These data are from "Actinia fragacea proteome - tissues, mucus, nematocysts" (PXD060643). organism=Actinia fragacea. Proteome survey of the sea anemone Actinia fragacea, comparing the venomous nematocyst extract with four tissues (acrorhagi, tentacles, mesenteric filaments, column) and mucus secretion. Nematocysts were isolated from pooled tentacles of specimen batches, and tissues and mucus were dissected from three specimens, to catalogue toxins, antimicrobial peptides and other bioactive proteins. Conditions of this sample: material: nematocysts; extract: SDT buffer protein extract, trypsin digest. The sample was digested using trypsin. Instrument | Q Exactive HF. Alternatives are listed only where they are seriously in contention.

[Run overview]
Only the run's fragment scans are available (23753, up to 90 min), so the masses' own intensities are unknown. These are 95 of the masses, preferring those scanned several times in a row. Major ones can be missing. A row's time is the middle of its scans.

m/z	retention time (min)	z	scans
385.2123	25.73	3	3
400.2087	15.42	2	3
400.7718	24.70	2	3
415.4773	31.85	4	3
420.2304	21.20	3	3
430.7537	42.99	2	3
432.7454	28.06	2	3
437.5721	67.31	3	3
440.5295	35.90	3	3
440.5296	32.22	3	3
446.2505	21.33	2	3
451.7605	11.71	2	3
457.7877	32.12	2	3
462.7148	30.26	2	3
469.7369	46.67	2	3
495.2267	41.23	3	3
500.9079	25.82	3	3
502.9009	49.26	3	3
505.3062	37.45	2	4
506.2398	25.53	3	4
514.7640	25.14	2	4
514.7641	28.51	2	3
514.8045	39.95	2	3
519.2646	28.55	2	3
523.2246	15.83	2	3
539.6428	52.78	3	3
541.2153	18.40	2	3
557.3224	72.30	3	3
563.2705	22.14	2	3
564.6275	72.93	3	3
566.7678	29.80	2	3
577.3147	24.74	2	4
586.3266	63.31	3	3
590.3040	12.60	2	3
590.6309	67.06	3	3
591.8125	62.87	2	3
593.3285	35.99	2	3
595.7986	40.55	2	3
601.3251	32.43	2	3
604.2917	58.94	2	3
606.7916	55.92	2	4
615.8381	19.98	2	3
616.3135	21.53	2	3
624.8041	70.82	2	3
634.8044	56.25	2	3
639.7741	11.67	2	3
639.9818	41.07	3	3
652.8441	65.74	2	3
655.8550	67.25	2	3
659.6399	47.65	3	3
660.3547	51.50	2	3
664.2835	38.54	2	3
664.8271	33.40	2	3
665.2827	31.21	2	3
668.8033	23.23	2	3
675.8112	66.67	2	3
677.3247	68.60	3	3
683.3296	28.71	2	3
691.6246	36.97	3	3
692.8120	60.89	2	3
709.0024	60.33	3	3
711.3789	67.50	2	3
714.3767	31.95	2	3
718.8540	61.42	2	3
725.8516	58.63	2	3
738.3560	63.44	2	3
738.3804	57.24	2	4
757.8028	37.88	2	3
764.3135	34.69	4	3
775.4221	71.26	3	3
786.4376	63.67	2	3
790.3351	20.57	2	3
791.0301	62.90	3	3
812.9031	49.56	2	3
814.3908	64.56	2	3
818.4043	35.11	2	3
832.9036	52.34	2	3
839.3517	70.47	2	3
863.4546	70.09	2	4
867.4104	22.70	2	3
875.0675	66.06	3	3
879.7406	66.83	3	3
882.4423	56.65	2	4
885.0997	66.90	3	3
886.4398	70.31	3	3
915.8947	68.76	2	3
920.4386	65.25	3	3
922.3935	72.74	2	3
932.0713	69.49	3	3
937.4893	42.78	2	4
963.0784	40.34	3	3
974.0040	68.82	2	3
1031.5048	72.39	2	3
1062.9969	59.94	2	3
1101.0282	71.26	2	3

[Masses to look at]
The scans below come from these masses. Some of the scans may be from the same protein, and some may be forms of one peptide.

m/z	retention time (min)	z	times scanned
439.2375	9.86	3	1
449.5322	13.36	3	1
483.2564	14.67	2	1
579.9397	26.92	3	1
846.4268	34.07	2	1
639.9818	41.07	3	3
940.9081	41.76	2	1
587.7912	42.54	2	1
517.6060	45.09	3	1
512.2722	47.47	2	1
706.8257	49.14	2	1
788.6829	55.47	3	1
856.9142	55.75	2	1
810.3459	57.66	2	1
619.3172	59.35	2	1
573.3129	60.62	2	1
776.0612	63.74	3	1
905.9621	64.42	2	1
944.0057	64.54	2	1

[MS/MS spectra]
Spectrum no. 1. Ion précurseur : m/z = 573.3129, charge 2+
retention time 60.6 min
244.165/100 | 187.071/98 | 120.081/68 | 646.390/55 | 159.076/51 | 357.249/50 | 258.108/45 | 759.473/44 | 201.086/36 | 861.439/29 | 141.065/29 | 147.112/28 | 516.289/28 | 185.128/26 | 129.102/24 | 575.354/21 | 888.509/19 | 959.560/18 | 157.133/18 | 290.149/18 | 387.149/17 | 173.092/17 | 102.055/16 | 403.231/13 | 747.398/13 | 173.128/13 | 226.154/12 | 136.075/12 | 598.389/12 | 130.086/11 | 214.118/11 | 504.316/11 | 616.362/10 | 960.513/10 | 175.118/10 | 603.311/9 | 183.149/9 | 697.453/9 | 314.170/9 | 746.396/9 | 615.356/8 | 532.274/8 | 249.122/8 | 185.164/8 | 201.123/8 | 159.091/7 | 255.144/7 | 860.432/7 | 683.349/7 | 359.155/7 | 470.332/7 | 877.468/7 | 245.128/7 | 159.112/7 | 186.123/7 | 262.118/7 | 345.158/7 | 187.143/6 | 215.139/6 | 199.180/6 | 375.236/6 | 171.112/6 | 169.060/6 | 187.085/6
Sequence: GEAEIAAFLPK
ID confidence: very high, 99%
Protein: Programmed cell death 6-interacting protein-like (LOC116298363, A0A6P8IB78, Actinia tenebrosa)
Annotated peaks:
mz,ion
102.055,imm E
120.081,imm F
129.102,y1-H2O
130.086,y1-NH3
147.112,y1
157.133,int. IA-CO
159.076,a2
169.060,b2-H2O
173.092,int. EA-CO
185.128,int. IA
187.071,b2
201.086,int. EA
226.154,y2-H2O
244.165,y2
258.108,b3
290.149,int. AAF
314.170,int. AEI
357.249,y3
359.155,a4
387.149,b4
403.231,int. IAAF
504.316,y4
575.354,y5
646.390,y6
759.473,y7
888.509,y8
959.560,y9

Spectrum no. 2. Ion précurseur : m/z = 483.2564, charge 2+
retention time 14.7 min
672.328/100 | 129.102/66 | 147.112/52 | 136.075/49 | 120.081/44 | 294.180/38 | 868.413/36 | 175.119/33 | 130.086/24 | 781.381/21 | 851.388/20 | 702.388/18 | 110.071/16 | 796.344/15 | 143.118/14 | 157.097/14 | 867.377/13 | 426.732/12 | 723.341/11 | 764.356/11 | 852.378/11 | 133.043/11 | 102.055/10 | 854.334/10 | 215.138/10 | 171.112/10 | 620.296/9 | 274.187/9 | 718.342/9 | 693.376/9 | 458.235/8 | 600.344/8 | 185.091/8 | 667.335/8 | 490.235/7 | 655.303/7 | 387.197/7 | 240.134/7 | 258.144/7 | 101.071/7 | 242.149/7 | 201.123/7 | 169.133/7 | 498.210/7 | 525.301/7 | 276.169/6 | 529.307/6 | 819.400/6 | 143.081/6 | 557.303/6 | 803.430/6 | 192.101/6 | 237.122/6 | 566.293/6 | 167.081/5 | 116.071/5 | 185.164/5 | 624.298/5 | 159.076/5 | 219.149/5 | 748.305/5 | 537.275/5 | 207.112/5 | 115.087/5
Sequence: RTEAVDFK
ID confidence: very high, 98%
Protein: Programmed cell death 6-interacting protein-like (LOC116298363, A0A6P8IB78, Actinia tenebrosa)
Annotated peaks:
mz,ion
102.055,imm E
120.081,imm F
129.102,y1-H2O
130.086,y1-NH3
147.112,y1
276.169,y2-H2O
294.180,y2
387.197,b3
458.235,b4
529.307,a5
557.303,b5
655.303,b6-NH3
672.328,b6
819.400,b7

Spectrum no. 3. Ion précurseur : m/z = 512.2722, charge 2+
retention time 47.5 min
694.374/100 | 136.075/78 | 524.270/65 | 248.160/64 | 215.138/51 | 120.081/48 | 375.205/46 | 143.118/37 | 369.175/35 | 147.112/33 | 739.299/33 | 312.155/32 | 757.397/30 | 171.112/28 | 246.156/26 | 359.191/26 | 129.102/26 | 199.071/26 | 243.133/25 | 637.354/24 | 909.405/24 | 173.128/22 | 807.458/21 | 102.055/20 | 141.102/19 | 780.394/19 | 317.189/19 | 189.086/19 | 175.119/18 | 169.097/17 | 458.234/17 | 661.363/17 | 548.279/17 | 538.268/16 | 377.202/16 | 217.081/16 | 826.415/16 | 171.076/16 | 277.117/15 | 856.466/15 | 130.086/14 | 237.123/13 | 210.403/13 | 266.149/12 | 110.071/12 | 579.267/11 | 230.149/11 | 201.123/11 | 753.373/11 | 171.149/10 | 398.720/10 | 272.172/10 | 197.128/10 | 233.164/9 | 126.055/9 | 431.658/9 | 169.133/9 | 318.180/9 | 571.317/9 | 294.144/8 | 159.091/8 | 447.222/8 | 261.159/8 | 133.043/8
Sequence: ESLGLFETK
ID confidence: very high, 99%
Protein: Programmed cell death 6-interacting protein-like (LOC116298363, A0A6P8IB78, Actinia tenebrosa)
Annotated peaks:
mz,ion
102.055,a1
120.081,imm F
129.102,y1-H2O
130.086,y1-NH3
147.112,y1
189.086,a2
199.071,b2-H2O
217.081,b2
230.149,y2-H2O
248.160,y2
312.155,b3-H2O
318.180,int. GLF
359.191,y3-H2O
369.175,b4-H2O
377.202,y3
447.222,int. GLFE
524.270,y4
637.354,y5
694.374,y6
807.458,y7

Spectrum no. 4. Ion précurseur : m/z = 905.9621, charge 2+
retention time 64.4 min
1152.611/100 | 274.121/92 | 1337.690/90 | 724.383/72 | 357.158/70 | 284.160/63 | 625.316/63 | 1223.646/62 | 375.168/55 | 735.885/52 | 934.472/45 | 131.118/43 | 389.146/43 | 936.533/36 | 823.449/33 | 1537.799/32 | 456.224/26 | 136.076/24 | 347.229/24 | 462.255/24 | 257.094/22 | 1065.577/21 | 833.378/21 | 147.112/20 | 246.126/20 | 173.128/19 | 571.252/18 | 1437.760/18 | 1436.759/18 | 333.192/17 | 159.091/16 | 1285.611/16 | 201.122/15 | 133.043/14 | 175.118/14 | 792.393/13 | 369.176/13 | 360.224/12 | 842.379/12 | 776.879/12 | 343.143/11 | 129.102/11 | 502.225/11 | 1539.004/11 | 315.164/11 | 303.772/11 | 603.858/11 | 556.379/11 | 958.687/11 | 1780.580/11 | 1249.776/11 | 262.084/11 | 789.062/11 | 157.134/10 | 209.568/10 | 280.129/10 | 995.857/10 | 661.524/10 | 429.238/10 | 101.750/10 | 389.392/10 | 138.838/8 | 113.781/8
Sequence: LC[Carbamidomethyl]TVNASELVVYDSIK
ID confidence: high, 90%
Protein: Mitochondrial uncoupling protein 3-like (LOC116300236, A0A6P8IEX6, Actinia tenebrosa)
Annotated peaks:
mz,ion
129.102,y1-H2O
133.043,imm C(cam)
136.076,imm Y
147.112,y1
173.128,int. TV-CO
201.122,int. TV
246.126,a2
262.084,int. C[Carbamidomethyl]T
274.121,b2
315.164,int. TVN
347.229,y3
357.158,b3-H2O
375.168,b3
456.224,b4-H2O
462.255,y4
571.252,b5-NH3
625.316,y5
724.383,y6
823.449,y7
936.533,y8
1065.577,y9
1152.611,y10
1223.646,y11
1337.690,y12
1436.759,y13
1437.760,y13 isotope
1537.799,y14

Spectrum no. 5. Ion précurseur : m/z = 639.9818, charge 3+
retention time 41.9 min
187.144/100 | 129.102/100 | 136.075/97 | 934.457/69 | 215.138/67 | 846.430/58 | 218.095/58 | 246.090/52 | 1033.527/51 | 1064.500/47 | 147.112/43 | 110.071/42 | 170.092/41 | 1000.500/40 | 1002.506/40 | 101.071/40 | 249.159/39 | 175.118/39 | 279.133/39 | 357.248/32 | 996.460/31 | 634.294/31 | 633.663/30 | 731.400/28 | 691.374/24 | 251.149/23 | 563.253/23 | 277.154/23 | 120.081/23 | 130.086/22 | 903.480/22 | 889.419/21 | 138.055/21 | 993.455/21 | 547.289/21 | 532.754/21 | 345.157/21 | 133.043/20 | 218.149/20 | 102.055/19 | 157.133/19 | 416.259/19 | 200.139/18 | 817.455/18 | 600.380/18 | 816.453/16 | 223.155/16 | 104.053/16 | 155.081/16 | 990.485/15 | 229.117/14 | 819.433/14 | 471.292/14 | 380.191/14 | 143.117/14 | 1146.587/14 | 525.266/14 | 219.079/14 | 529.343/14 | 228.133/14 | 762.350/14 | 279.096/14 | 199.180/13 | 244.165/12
Sequence: HLEEQYKEC[Carbamidomethyl]LEQIAK
ID confidence: moderate, 65%
Competing matches: none of these - very low, 35%
Protein: 2-oxoisovalerate dehydrogenase subunit alpha (LOC116306359, A0A6P8IXV6, Actinia tenebrosa), if the peptide is right
Annotated peaks:
mz,ion
101.071,imm Q
102.055,imm E
110.071,imm H
129.102,y1-H2O
130.086,y1-NH3
133.043,imm C(cam)
136.075,imm Y
147.112,y1
200.139,y2-H2O
218.149,y2
223.155,a2
251.149,b2
380.191,b3
990.485,y8
Probable second peptide in the scan: NMVDQGYNPLK, charge 2, m/z 639.81; its peaks: b2 246.090, b3 345.157, y3 357.248, y4 471.292, y6 691.374, y7 819.433, y8 934.457, y9 1033.527

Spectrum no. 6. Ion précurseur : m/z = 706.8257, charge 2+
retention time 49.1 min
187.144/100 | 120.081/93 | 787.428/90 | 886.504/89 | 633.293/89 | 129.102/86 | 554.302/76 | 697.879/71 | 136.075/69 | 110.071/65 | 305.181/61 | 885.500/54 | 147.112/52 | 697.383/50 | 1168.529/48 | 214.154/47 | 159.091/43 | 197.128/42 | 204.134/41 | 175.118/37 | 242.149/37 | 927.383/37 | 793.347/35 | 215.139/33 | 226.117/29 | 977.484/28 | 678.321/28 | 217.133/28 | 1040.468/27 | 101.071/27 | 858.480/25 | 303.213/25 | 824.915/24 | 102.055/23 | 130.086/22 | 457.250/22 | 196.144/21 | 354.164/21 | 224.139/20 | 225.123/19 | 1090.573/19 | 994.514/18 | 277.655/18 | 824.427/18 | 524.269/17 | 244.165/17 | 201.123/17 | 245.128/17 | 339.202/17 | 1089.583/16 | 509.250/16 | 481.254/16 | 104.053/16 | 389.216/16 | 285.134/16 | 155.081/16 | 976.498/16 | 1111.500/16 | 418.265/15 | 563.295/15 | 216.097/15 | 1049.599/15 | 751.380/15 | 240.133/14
Sequence: FPGALNC[Carbamidomethyl]EFTEK
ID confidence: high, 90%
Protein: 2-oxoisovalerate dehydrogenase subunit alpha (LOC116306359, A0A6P8IXV6, Actinia tenebrosa)
Annotated peaks:
mz,ion
102.055,imm E
120.081,imm F
129.102,y1-H2O
130.086,y1-NH3
147.112,y1
217.133,a2
226.117,int. PGA
245.128,b2
339.202,int. PGAL
524.269,y4
633.293,y11 2+
927.383,y7
1040.468,y8
1111.500,y9
1168.529,y10
Probable second peptide in the scan: QLFHPEQLITGK, charge 2, m/z 705.89; its peaks: y2 204.134, b2 242.149, y3 305.181, b3 389.216, y4 418.265, y8 885.500

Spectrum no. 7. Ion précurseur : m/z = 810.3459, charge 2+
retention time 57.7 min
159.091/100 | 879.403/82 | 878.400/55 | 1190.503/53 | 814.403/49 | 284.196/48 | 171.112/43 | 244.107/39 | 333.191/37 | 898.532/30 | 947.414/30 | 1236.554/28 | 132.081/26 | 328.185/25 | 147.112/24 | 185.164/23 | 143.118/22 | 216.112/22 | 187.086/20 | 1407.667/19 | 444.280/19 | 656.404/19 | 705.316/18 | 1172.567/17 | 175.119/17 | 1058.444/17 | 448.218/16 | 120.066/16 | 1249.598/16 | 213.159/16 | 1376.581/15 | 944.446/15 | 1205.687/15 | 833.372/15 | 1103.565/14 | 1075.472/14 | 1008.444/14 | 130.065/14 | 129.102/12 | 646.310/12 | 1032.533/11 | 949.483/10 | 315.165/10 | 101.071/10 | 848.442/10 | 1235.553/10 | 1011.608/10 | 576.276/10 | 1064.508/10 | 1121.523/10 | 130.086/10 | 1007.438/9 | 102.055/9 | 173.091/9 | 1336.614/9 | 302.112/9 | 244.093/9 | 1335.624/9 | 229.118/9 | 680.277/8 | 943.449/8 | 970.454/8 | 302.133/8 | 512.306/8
Sequence: GWWDQNQEQDWK
ID confidence: very high, 99%
Protein: 2-oxoisovalerate dehydrogenase subunit alpha (LOC116306359, A0A6P8IXV6, Actinia tenebrosa)
Annotated peaks:
mz,ion
101.071,imm Q
102.055,imm E
129.102,y1-H2O
130.086,y1-NH3
147.112,y1
159.091,imm W
216.112,a2
244.107,b2
333.191,y2
448.218,y3
576.276,y4
680.277,y10-NH3 2+
705.316,y5
833.372,y6
947.414,y7
1058.444,y8-NH3
1075.472,y8
1190.503,y9
1376.581,y10
Probable second peptide in the scan: AVLVDLEPGTM[Oxidation]DSVR, charge 2, m/z 809.41; its peaks: b2 171.112, y1 175.119, b3 284.196, y8 878.400, y9 1007.438, y11 1235.553

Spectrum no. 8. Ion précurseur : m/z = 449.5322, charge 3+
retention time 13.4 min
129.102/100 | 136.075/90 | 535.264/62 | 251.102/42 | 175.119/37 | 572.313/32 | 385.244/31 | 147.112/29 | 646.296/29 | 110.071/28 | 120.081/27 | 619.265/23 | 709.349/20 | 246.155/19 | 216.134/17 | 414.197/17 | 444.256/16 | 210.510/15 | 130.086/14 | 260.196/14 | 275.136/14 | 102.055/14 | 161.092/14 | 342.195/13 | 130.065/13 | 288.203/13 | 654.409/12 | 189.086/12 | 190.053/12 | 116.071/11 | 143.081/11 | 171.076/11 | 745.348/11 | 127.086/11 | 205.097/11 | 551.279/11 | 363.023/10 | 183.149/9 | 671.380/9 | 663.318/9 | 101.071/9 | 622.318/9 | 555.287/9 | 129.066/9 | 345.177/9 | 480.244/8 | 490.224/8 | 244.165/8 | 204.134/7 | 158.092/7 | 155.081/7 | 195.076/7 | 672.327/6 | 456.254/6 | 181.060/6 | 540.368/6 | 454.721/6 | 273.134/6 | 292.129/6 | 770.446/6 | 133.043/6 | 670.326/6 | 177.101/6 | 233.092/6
Sequence: no reliable match

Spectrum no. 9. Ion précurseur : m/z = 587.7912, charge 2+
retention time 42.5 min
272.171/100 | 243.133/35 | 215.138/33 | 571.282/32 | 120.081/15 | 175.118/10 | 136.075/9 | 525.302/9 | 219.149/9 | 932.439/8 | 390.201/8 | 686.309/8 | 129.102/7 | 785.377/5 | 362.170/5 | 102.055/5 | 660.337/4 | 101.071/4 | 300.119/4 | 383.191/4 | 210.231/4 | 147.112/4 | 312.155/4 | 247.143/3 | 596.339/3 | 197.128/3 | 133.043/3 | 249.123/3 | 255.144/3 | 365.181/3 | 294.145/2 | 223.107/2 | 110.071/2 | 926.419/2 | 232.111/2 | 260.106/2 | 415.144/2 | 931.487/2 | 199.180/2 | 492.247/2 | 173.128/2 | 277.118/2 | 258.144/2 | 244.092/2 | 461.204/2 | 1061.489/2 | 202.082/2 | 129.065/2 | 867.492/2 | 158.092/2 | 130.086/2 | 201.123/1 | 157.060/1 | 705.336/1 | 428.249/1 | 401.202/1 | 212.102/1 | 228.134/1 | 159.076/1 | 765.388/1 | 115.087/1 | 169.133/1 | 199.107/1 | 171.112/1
Sequence: IEFVDPSDPR
ID confidence: very high, 99%
Protein: 2-oxoisovalerate dehydrogenase subunit alpha (LOC116306359, A0A6P8IXV6, Actinia tenebrosa)
Annotated peaks:
mz,ion
102.055,imm E
120.081,imm F
158.092,y1-NH3
175.118,y1
215.138,a2
219.149,int. FV-CO
243.133,b2
247.143,int. FV
249.123,int. EF-CO
255.144,y2-NH3
272.171,y2
277.118,int. EF
300.119,int. DPS
312.155,int. VDP
362.170,int. FVD
390.201,b3
415.144,int. DPSD
571.282,y5
686.309,y6
785.377,y7
932.439,y8
1061.489,y9

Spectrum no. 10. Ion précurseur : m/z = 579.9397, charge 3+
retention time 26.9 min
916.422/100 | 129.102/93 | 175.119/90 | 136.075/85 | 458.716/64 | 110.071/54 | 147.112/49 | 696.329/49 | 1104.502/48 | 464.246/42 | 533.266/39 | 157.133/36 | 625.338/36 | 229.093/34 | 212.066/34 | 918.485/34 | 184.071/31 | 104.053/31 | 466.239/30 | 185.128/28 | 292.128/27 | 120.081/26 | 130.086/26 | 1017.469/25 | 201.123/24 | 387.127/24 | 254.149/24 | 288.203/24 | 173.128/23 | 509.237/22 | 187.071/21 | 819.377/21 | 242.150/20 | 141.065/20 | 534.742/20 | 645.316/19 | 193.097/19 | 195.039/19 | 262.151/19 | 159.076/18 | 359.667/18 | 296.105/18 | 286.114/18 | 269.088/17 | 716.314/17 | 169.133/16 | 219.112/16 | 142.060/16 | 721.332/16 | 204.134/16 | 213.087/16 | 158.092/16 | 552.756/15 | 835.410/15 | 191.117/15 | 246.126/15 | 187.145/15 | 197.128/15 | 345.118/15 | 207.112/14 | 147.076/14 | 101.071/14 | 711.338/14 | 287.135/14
Sequence: NNGYAISTPTHDQYR as its M+1 isotope
ID confidence: very high, 99%
Protein: 2-oxoisovalerate dehydrogenase subunit alpha (LOC116306359, A0A6P8IXV6, Actinia tenebrosa)
Annotated peaks:
mz,ion
101.071,imm Q
110.071,imm H
136.075,imm Y
158.092,y1-NH3
175.119,y1
212.066,b2-NH3
229.093,b2
269.088,b3-NH3
286.114,b3
292.128,int. GYA
359.667,y5 2+
458.716,y7 2+
466.239,y3
509.237,y8 2+
552.756,y9 2+
819.377,y6
916.422,y7
1017.469,y8
1104.502,y9

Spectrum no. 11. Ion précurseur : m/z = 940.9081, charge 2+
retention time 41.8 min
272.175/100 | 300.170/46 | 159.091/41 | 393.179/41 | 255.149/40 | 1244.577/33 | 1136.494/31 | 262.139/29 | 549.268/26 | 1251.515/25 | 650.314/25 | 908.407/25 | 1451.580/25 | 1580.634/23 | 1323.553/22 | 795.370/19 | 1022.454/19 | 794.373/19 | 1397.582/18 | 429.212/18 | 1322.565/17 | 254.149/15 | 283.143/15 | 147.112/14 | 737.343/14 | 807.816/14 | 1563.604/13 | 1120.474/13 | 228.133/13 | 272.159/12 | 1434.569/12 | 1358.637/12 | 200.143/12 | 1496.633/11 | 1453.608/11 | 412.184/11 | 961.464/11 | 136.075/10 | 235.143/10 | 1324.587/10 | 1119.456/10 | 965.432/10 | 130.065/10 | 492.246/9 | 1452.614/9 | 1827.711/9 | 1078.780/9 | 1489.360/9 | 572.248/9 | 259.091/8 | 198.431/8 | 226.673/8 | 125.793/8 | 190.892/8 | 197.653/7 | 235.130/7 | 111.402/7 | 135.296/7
Sequence: WLEEADNNNGSTGVMDK as its M+1 isotope
ID confidence: very high, 99%
Protein: POU domain protein (LOC116290684, A0A6P8HLY4, Actinia tenebrosa)
Annotated peaks:
mz,ion
147.112,y1
159.091,imm W
259.091,int. EE
262.139,y2
272.175,a2
300.170,b2
393.179,y3
429.212,b3
492.246,y4
549.268,y5
650.314,y6
737.343,y7
794.373,y8
795.370,y8 isotope
908.407,y9
1022.454,y10
1119.456,y11-NH3
1136.494,y11
1251.515,y12
1322.565,y13
1434.569,y14-NH3
1563.604,y15-NH3
1580.634,y15

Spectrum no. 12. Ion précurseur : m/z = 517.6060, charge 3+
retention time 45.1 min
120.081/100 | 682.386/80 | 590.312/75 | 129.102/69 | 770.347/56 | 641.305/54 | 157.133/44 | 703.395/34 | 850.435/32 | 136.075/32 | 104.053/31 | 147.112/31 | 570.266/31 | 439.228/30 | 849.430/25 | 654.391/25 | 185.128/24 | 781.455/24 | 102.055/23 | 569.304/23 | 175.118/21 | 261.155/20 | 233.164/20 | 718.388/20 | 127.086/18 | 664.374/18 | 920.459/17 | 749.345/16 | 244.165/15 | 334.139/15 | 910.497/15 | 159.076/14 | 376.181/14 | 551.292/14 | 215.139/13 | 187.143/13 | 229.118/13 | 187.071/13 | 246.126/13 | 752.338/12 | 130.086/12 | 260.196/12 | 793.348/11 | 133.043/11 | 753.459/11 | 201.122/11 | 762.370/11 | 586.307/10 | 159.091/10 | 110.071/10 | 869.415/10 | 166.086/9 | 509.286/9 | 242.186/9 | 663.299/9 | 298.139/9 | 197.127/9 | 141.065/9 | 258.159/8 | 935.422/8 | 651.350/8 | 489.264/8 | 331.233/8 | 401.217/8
Sequence: ESRPVLVEAMTYR
ID confidence: very high, 99%
Protein: 2-oxoisovalerate dehydrogenase subunit alpha (LOC116306359, A0A6P8IXV6, Actinia tenebrosa)
Annotated peaks:
mz,ion
102.055,a1
104.053,imm M
136.075,imm Y
175.118,y1
439.228,y3
551.292,b5-H2O
569.304,b5
570.266,y4
641.305,y5
654.391,a6
664.374,b6-H2O
682.386,b6
752.338,y6-H2O
753.459,a7
770.347,y6
781.455,b7
869.415,y7
910.497,b8

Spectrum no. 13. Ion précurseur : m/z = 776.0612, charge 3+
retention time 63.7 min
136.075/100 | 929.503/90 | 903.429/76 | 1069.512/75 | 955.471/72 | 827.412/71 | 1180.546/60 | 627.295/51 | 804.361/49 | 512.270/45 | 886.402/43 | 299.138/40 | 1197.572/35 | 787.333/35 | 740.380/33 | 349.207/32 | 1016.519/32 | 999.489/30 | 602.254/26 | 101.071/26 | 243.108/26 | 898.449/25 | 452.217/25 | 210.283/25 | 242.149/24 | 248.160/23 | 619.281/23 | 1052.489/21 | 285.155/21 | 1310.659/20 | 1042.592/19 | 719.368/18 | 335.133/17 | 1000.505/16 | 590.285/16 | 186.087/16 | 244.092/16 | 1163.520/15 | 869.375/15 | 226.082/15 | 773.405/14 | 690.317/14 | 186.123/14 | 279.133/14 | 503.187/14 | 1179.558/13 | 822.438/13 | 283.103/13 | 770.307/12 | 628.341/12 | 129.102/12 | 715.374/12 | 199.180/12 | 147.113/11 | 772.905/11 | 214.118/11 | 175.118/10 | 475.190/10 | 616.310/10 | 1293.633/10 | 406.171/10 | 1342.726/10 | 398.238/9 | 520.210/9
Sequence: YYDQLVAMDGKLPISESQIR
ID confidence: high, 90%
Protein: Programmed cell death 6-interacting protein-like (LOC116298363, A0A6P8IB78, Actinia tenebrosa)
Annotated peaks:
mz,ion
101.071,imm Q
136.075,imm Y
175.118,y1
299.138,a2
719.368,y6
772.905,y14 2+
773.405,y14 2+ isotope
822.438,y15 2+
903.429,b16-H2O 2+
929.503,y8
1042.592,y9
1342.726,y12

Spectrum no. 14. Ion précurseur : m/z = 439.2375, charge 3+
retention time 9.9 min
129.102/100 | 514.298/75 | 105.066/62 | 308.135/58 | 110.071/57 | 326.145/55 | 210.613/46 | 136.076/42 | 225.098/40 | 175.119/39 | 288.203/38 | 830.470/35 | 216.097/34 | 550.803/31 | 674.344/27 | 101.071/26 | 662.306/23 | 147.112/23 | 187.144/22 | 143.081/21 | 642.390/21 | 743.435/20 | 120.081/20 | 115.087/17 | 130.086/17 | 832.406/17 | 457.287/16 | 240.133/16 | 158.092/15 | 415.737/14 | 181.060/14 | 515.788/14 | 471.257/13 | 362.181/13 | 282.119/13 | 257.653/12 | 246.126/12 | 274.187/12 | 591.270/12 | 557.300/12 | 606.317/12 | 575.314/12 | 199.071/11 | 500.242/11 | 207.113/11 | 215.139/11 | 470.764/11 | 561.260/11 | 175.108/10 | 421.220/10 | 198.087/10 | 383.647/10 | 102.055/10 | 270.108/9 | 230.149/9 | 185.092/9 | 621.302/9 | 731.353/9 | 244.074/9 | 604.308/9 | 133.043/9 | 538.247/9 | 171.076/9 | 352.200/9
Sequence: SQAAQSTKPEIR
ID confidence: very high, 99%
Protein: Adenosylhomocysteinase (LOC116289498, A0A6P8HI51, Actinia tenebrosa)
Annotated peaks:
mz,ion
101.071,imm Q
102.055,imm E
158.092,y1-NH3
175.119,y1
198.087,b2-H2O
199.071,b2-NH3
216.097,b2
257.653,y4 2+
270.108,b3-NH3
288.203,y2
415.737,y7 2+
470.764,y8-H2O 2+
471.257,y8-NH3 2+
514.298,y4
550.803,y10 2+
606.317,y11-NH3 2+
642.390,y5
743.435,y6
830.470,y7

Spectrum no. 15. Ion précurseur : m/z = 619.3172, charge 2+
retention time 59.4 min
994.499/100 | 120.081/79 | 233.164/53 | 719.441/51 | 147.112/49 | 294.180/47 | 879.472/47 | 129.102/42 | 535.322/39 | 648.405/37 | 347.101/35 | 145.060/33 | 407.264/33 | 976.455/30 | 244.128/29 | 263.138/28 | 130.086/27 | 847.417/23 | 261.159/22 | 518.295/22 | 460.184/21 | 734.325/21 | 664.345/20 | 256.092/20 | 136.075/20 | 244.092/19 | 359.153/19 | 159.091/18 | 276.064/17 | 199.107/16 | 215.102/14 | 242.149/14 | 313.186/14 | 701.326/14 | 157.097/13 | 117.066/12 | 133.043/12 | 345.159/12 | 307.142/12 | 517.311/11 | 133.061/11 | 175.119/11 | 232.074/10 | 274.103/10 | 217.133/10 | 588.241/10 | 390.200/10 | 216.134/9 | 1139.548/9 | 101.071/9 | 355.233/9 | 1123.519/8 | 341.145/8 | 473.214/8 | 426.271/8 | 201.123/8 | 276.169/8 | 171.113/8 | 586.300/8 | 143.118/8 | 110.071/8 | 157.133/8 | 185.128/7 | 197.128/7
Sequence: SGVDC[Carbamidomethyl]AIQLFK
ID confidence: very high, 99%
Protein: Mitochondrial uncoupling protein 3-like (LOC116300236, A0A6P8IEX6, Actinia tenebrosa)
Annotated peaks:
mz,ion
101.071,imm Q
117.066,a2
120.081,imm F
129.102,y1-H2O
130.086,y1-NH3
133.043,imm C(cam)
145.060,b2
147.112,y1
157.097,int. GV
157.133,int. AI-CO
185.128,int. AI
215.102,int. VD
216.134,a3
232.074,int. C[Carbamidomethyl]A
233.164,int. LF-CO
242.149,int. IQ
244.128,b3
261.159,int. LF
276.064,int. DC[Carbamidomethyl]
276.169,y2-H2O
294.180,y2
313.186,int. AIQ
341.145,b4-H2O
345.159,int. C[Carbamidomethyl]AI
347.101,int. DC[Carbamidomethyl]A
355.233,int. IQL
359.153,b4
407.264,y3
426.271,int. AIQL
460.184,int. DC[Carbamidomethyl]AI
473.214,int. C[Carbamidomethyl]AIQ
517.311,y4-H2O
518.295,y4-NH3
535.322,y4
648.405,y5
719.441,y6
879.472,y7
994.499,y8

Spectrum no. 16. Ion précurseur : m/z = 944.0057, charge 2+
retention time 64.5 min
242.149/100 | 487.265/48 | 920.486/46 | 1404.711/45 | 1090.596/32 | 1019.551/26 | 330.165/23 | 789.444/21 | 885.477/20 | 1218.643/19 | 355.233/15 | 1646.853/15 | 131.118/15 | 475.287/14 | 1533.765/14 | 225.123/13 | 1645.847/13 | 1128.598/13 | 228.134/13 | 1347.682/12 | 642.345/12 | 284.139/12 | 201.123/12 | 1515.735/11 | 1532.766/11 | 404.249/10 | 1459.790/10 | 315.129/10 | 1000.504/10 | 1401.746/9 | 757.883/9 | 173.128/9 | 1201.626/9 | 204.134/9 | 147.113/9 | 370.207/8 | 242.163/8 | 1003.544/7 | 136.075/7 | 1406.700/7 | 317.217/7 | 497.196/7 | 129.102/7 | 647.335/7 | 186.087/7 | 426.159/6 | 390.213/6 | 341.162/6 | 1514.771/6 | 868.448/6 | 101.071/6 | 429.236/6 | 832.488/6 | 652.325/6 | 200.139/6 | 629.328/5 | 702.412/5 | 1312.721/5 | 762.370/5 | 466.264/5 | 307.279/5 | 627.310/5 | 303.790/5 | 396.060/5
Sequence: LQIQGEQAVMSNIASGIK
ID confidence: very high, 99%
Protein: Mitochondrial uncoupling protein 3-like (LOC116300236, A0A6P8IEX6, Actinia tenebrosa)
Annotated peaks:
mz,ion
101.071,imm Q
129.102,y1-H2O
147.113,y1
186.087,int. QG
200.139,int. NI-CO
225.123,b2-NH3
228.134,int. NI
242.149,b2
315.129,int. QGE
317.217,y3
355.233,b3
370.207,int. QIQ
404.249,y4
466.264,b4-NH3
475.287,y5
652.325,b6-NH3
702.412,y7
757.883,y15-H2O 2+
789.444,y8
868.448,b8
920.486,y9
1019.551,y10
1090.596,y11
1201.626,y12-NH3
1218.643,y12
1347.682,y13
1404.711,y14
1514.771,y15-H2O
1515.735,y15-NH3
1532.766,y15
1533.765,y15 isotope
1645.847,y16
1646.853,y16 isotope

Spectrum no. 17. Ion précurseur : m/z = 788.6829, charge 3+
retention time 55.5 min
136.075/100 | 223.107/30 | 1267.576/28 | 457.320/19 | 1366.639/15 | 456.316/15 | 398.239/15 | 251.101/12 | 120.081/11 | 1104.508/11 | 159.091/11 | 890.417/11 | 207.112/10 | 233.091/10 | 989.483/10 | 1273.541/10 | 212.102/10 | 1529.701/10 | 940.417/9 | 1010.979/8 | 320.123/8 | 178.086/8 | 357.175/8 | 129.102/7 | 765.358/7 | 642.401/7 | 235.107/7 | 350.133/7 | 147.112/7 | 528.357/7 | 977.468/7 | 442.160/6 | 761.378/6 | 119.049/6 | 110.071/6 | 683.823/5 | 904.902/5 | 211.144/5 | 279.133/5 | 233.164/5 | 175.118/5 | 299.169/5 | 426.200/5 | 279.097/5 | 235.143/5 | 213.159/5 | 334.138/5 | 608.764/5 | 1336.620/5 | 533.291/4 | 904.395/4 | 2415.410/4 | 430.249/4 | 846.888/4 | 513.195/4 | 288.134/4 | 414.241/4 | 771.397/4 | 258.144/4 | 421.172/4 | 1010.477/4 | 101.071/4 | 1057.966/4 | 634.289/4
Sequence: YSSFADYYVYDVENNKEEK as its M+1 isotope
ID confidence: very high, 99%
Protein: Prolyl endopeptidase FAP-like isoform X1 (LOC116288625, A0A6P8HFE3, Actinia tenebrosa)
Annotated peaks:
mz,ion
120.081,imm F
129.102,y1-H2O
136.075,imm Y
147.112,y1
207.112,int. SF-CO
223.107,a2
233.091,b2-H2O
235.107,int. SF
251.101,b2
258.144,y2-H2O
279.097,int. DY
320.123,b3-H2O
334.138,int. FAD
350.133,int. ADY
421.172,int. SFAD
426.200,int. YYV
442.160,int. DYY
513.195,int. ADYY
533.291,y4
634.289,y10 2+
683.823,y11 2+
761.378,y6
765.358,y12 2+
846.888,y13 2+
890.417,y7
904.395,y14 2+
904.902,y14 2+ isotope
989.483,y8
1104.508,y9
1267.576,y10
1366.639,y11
1529.701,y12

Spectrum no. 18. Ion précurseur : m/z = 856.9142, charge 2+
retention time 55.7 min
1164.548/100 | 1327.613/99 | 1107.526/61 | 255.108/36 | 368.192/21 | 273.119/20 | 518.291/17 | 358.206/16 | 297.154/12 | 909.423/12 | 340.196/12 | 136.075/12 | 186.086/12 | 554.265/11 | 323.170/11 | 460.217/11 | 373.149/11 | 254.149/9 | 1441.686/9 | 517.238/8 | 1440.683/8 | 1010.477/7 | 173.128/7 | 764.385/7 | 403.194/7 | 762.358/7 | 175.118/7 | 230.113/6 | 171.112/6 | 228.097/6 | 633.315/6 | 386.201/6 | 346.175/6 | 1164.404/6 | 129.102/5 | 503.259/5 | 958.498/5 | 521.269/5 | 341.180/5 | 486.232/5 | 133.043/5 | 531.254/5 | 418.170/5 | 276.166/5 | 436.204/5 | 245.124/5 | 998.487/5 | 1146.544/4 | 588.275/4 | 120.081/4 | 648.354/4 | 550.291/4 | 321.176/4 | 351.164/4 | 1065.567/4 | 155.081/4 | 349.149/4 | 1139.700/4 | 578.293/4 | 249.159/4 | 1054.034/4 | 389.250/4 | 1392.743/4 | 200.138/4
Sequence: GGASIYGPTFEDEITR
ID confidence: very high, 99%
Protein: Peptidyl-prolyl cis-trans isomerase (LOC116294422, A0A6P8HYY5, Actinia tenebrosa)
Annotated peaks:
mz,ion
120.081,imm F
136.075,imm Y
155.081,int. GP
175.118,y1
186.086,b3
245.124,a4
255.108,b4-H2O
273.119,b4
276.166,y2
346.175,int. PTF
358.206,a5
368.192,b5-H2O
386.201,b5
389.250,y3
403.194,int. GPTF
518.291,y4
531.254,b6-H2O
554.265,y9 2+
588.275,b7-H2O
633.315,y5
762.358,y6
909.423,y7
1010.477,y8
1107.526,y9
1146.544,y10-H2O
1164.548,y10
1327.613,y11
1440.683,y12
1441.686,y12 isotope

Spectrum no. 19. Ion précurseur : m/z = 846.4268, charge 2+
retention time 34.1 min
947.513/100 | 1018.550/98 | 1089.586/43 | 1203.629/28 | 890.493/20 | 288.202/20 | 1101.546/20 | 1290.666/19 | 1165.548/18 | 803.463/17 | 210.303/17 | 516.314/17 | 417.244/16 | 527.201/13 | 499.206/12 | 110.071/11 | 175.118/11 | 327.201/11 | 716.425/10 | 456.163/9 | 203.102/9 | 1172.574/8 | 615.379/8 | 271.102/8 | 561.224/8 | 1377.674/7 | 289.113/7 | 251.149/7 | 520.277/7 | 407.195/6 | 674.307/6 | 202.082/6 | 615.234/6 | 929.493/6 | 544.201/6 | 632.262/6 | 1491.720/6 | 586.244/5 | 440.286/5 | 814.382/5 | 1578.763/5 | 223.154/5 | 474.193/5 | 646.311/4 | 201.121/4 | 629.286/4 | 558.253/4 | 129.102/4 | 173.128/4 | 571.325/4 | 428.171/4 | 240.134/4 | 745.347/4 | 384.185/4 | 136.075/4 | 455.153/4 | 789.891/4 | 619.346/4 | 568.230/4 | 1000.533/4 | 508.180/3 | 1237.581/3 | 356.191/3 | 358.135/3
Sequence: ISGGSSNAAGSSTVVELR
ID confidence: high, 90%
Protein: Programmed cell death 6-interacting protein-like (LOC116298363, A0A6P8IB78, Actinia tenebrosa)
Annotated peaks:
mz,ion
173.128,a2
175.118,y1
201.121,b2
202.082,int. SN
240.134,b3-H2O
271.102,int. SSN-H2O
288.202,y2
289.113,int. SSN
384.185,b5-H2O
417.244,y3
516.314,y4
586.244,b7-NH3
615.379,y5
646.311,a8
674.307,b8
716.425,y6
745.347,b9
789.891,y17 2+
803.463,y7
890.493,y8
929.493,y9-H2O
947.513,y9
1000.533,y10-H2O
1018.550,y10
1089.586,y11
1203.629,y12
1290.666,y13
1377.674,y14
1491.720,y16
1578.763,y17

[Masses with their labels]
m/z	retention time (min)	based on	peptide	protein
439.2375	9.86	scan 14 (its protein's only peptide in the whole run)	SQAAQSTKPEIR	Adenosylhomocysteinase (A0A6P8HI51) (rests on one peptide)
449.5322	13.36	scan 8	no label	-
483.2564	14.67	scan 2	RTEAVDFK	Programmed cell death 6-interacting protein-like (A0A6P8IB78)
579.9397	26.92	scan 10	NNGYAISTPTHDQYR as its M+1 isotope	2-oxoisovalerate dehydrogenase subunit alpha (A0A6P8IXV6)
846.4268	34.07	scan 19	ISGGSSNAAGSSTVVELR	Programmed cell death 6-interacting protein-like (A0A6P8IB78)
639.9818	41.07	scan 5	HLEEQYKEC[Carbamidomethyl]LEQIAK (uncertain)	2-oxoisovalerate dehydrogenase subunit alpha (A0A6P8IXV6), if the peptide is right
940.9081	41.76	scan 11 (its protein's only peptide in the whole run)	WLEEADNNNGSTGVMDK as its M+1 isotope	POU domain protein (A0A6P8HLY4) (rests on one peptide)
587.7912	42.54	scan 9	IEFVDPSDPR	2-oxoisovalerate dehydrogenase subunit alpha (A0A6P8IXV6)
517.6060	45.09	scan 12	ESRPVLVEAMTYR	2-oxoisovalerate dehydrogenase subunit alpha (A0A6P8IXV6)
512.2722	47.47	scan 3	ESLGLFETK	Programmed cell death 6-interacting protein-like (A0A6P8IB78)
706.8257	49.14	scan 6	FPGALNC[Carbamidomethyl]EFTEK	2-oxoisovalerate dehydrogenase subunit alpha (A0A6P8IXV6)
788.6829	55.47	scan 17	YSSFADYYVYDVENNKEEK as its M+1 isotope	Prolyl endopeptidase FAP-like isoform X1 (A0A6P8HFE3)
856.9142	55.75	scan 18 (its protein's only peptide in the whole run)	GGASIYGPTFEDEITR	Peptidyl-prolyl cis-trans isomerase (A0A6P8HYY5) (rests on one peptide)
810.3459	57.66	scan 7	GWWDQNQEQDWK	2-oxoisovalerate dehydrogenase subunit alpha (A0A6P8IXV6)
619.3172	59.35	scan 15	SGVDC[Carbamidomethyl]AIQLFK	Mitochondrial uncoupling protein 3-like (A0A6P8IEX6)
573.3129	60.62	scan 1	GEAEIAAFLPK	Programmed cell death 6-interacting protein-like (A0A6P8IB78)
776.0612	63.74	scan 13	YYDQLVAMDGKLPISESQIR	Programmed cell death 6-interacting protein-like (A0A6P8IB78)
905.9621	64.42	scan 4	LC[Carbamidomethyl]TVNASELVVYDSIK	Mitochondrial uncoupling protein 3-like (A0A6P8IEX6)
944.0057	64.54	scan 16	LQIQGEQAVMSNIASGIK	Mitochondrial uncoupling protein 3-like (A0A6P8IEX6)

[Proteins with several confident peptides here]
- Scans 1, 2, 3, 13 and 19: 5 peptides of Programmed cell death 6-interacting protein-like (LOC116298363, A0A6P8IB78, Actinia tenebrosa). These scans cover residues 11-18, 69-88, 290-298 and 526-554 of its 831 residues.
- Scans 4, 15 and 16: 3 peptides of Mitochondrial uncoupling protein 3-like (LOC116300236, A0A6P8IEX6, Actinia tenebrosa). These scans cover residues 40-57, 189-204 and 255-265 of its 316 residues.
- Scans 6, 7, 9, 10 and 12: 5 peptides of 2-oxoisovalerate dehydrogenase subunit alpha (LOC116306359, A0A6P8IXV6, Actinia tenebrosa). These scans cover residues 50-71, 264-278, 318-330 and 370-381 of its 444 residues. Scan 5 may belong here too.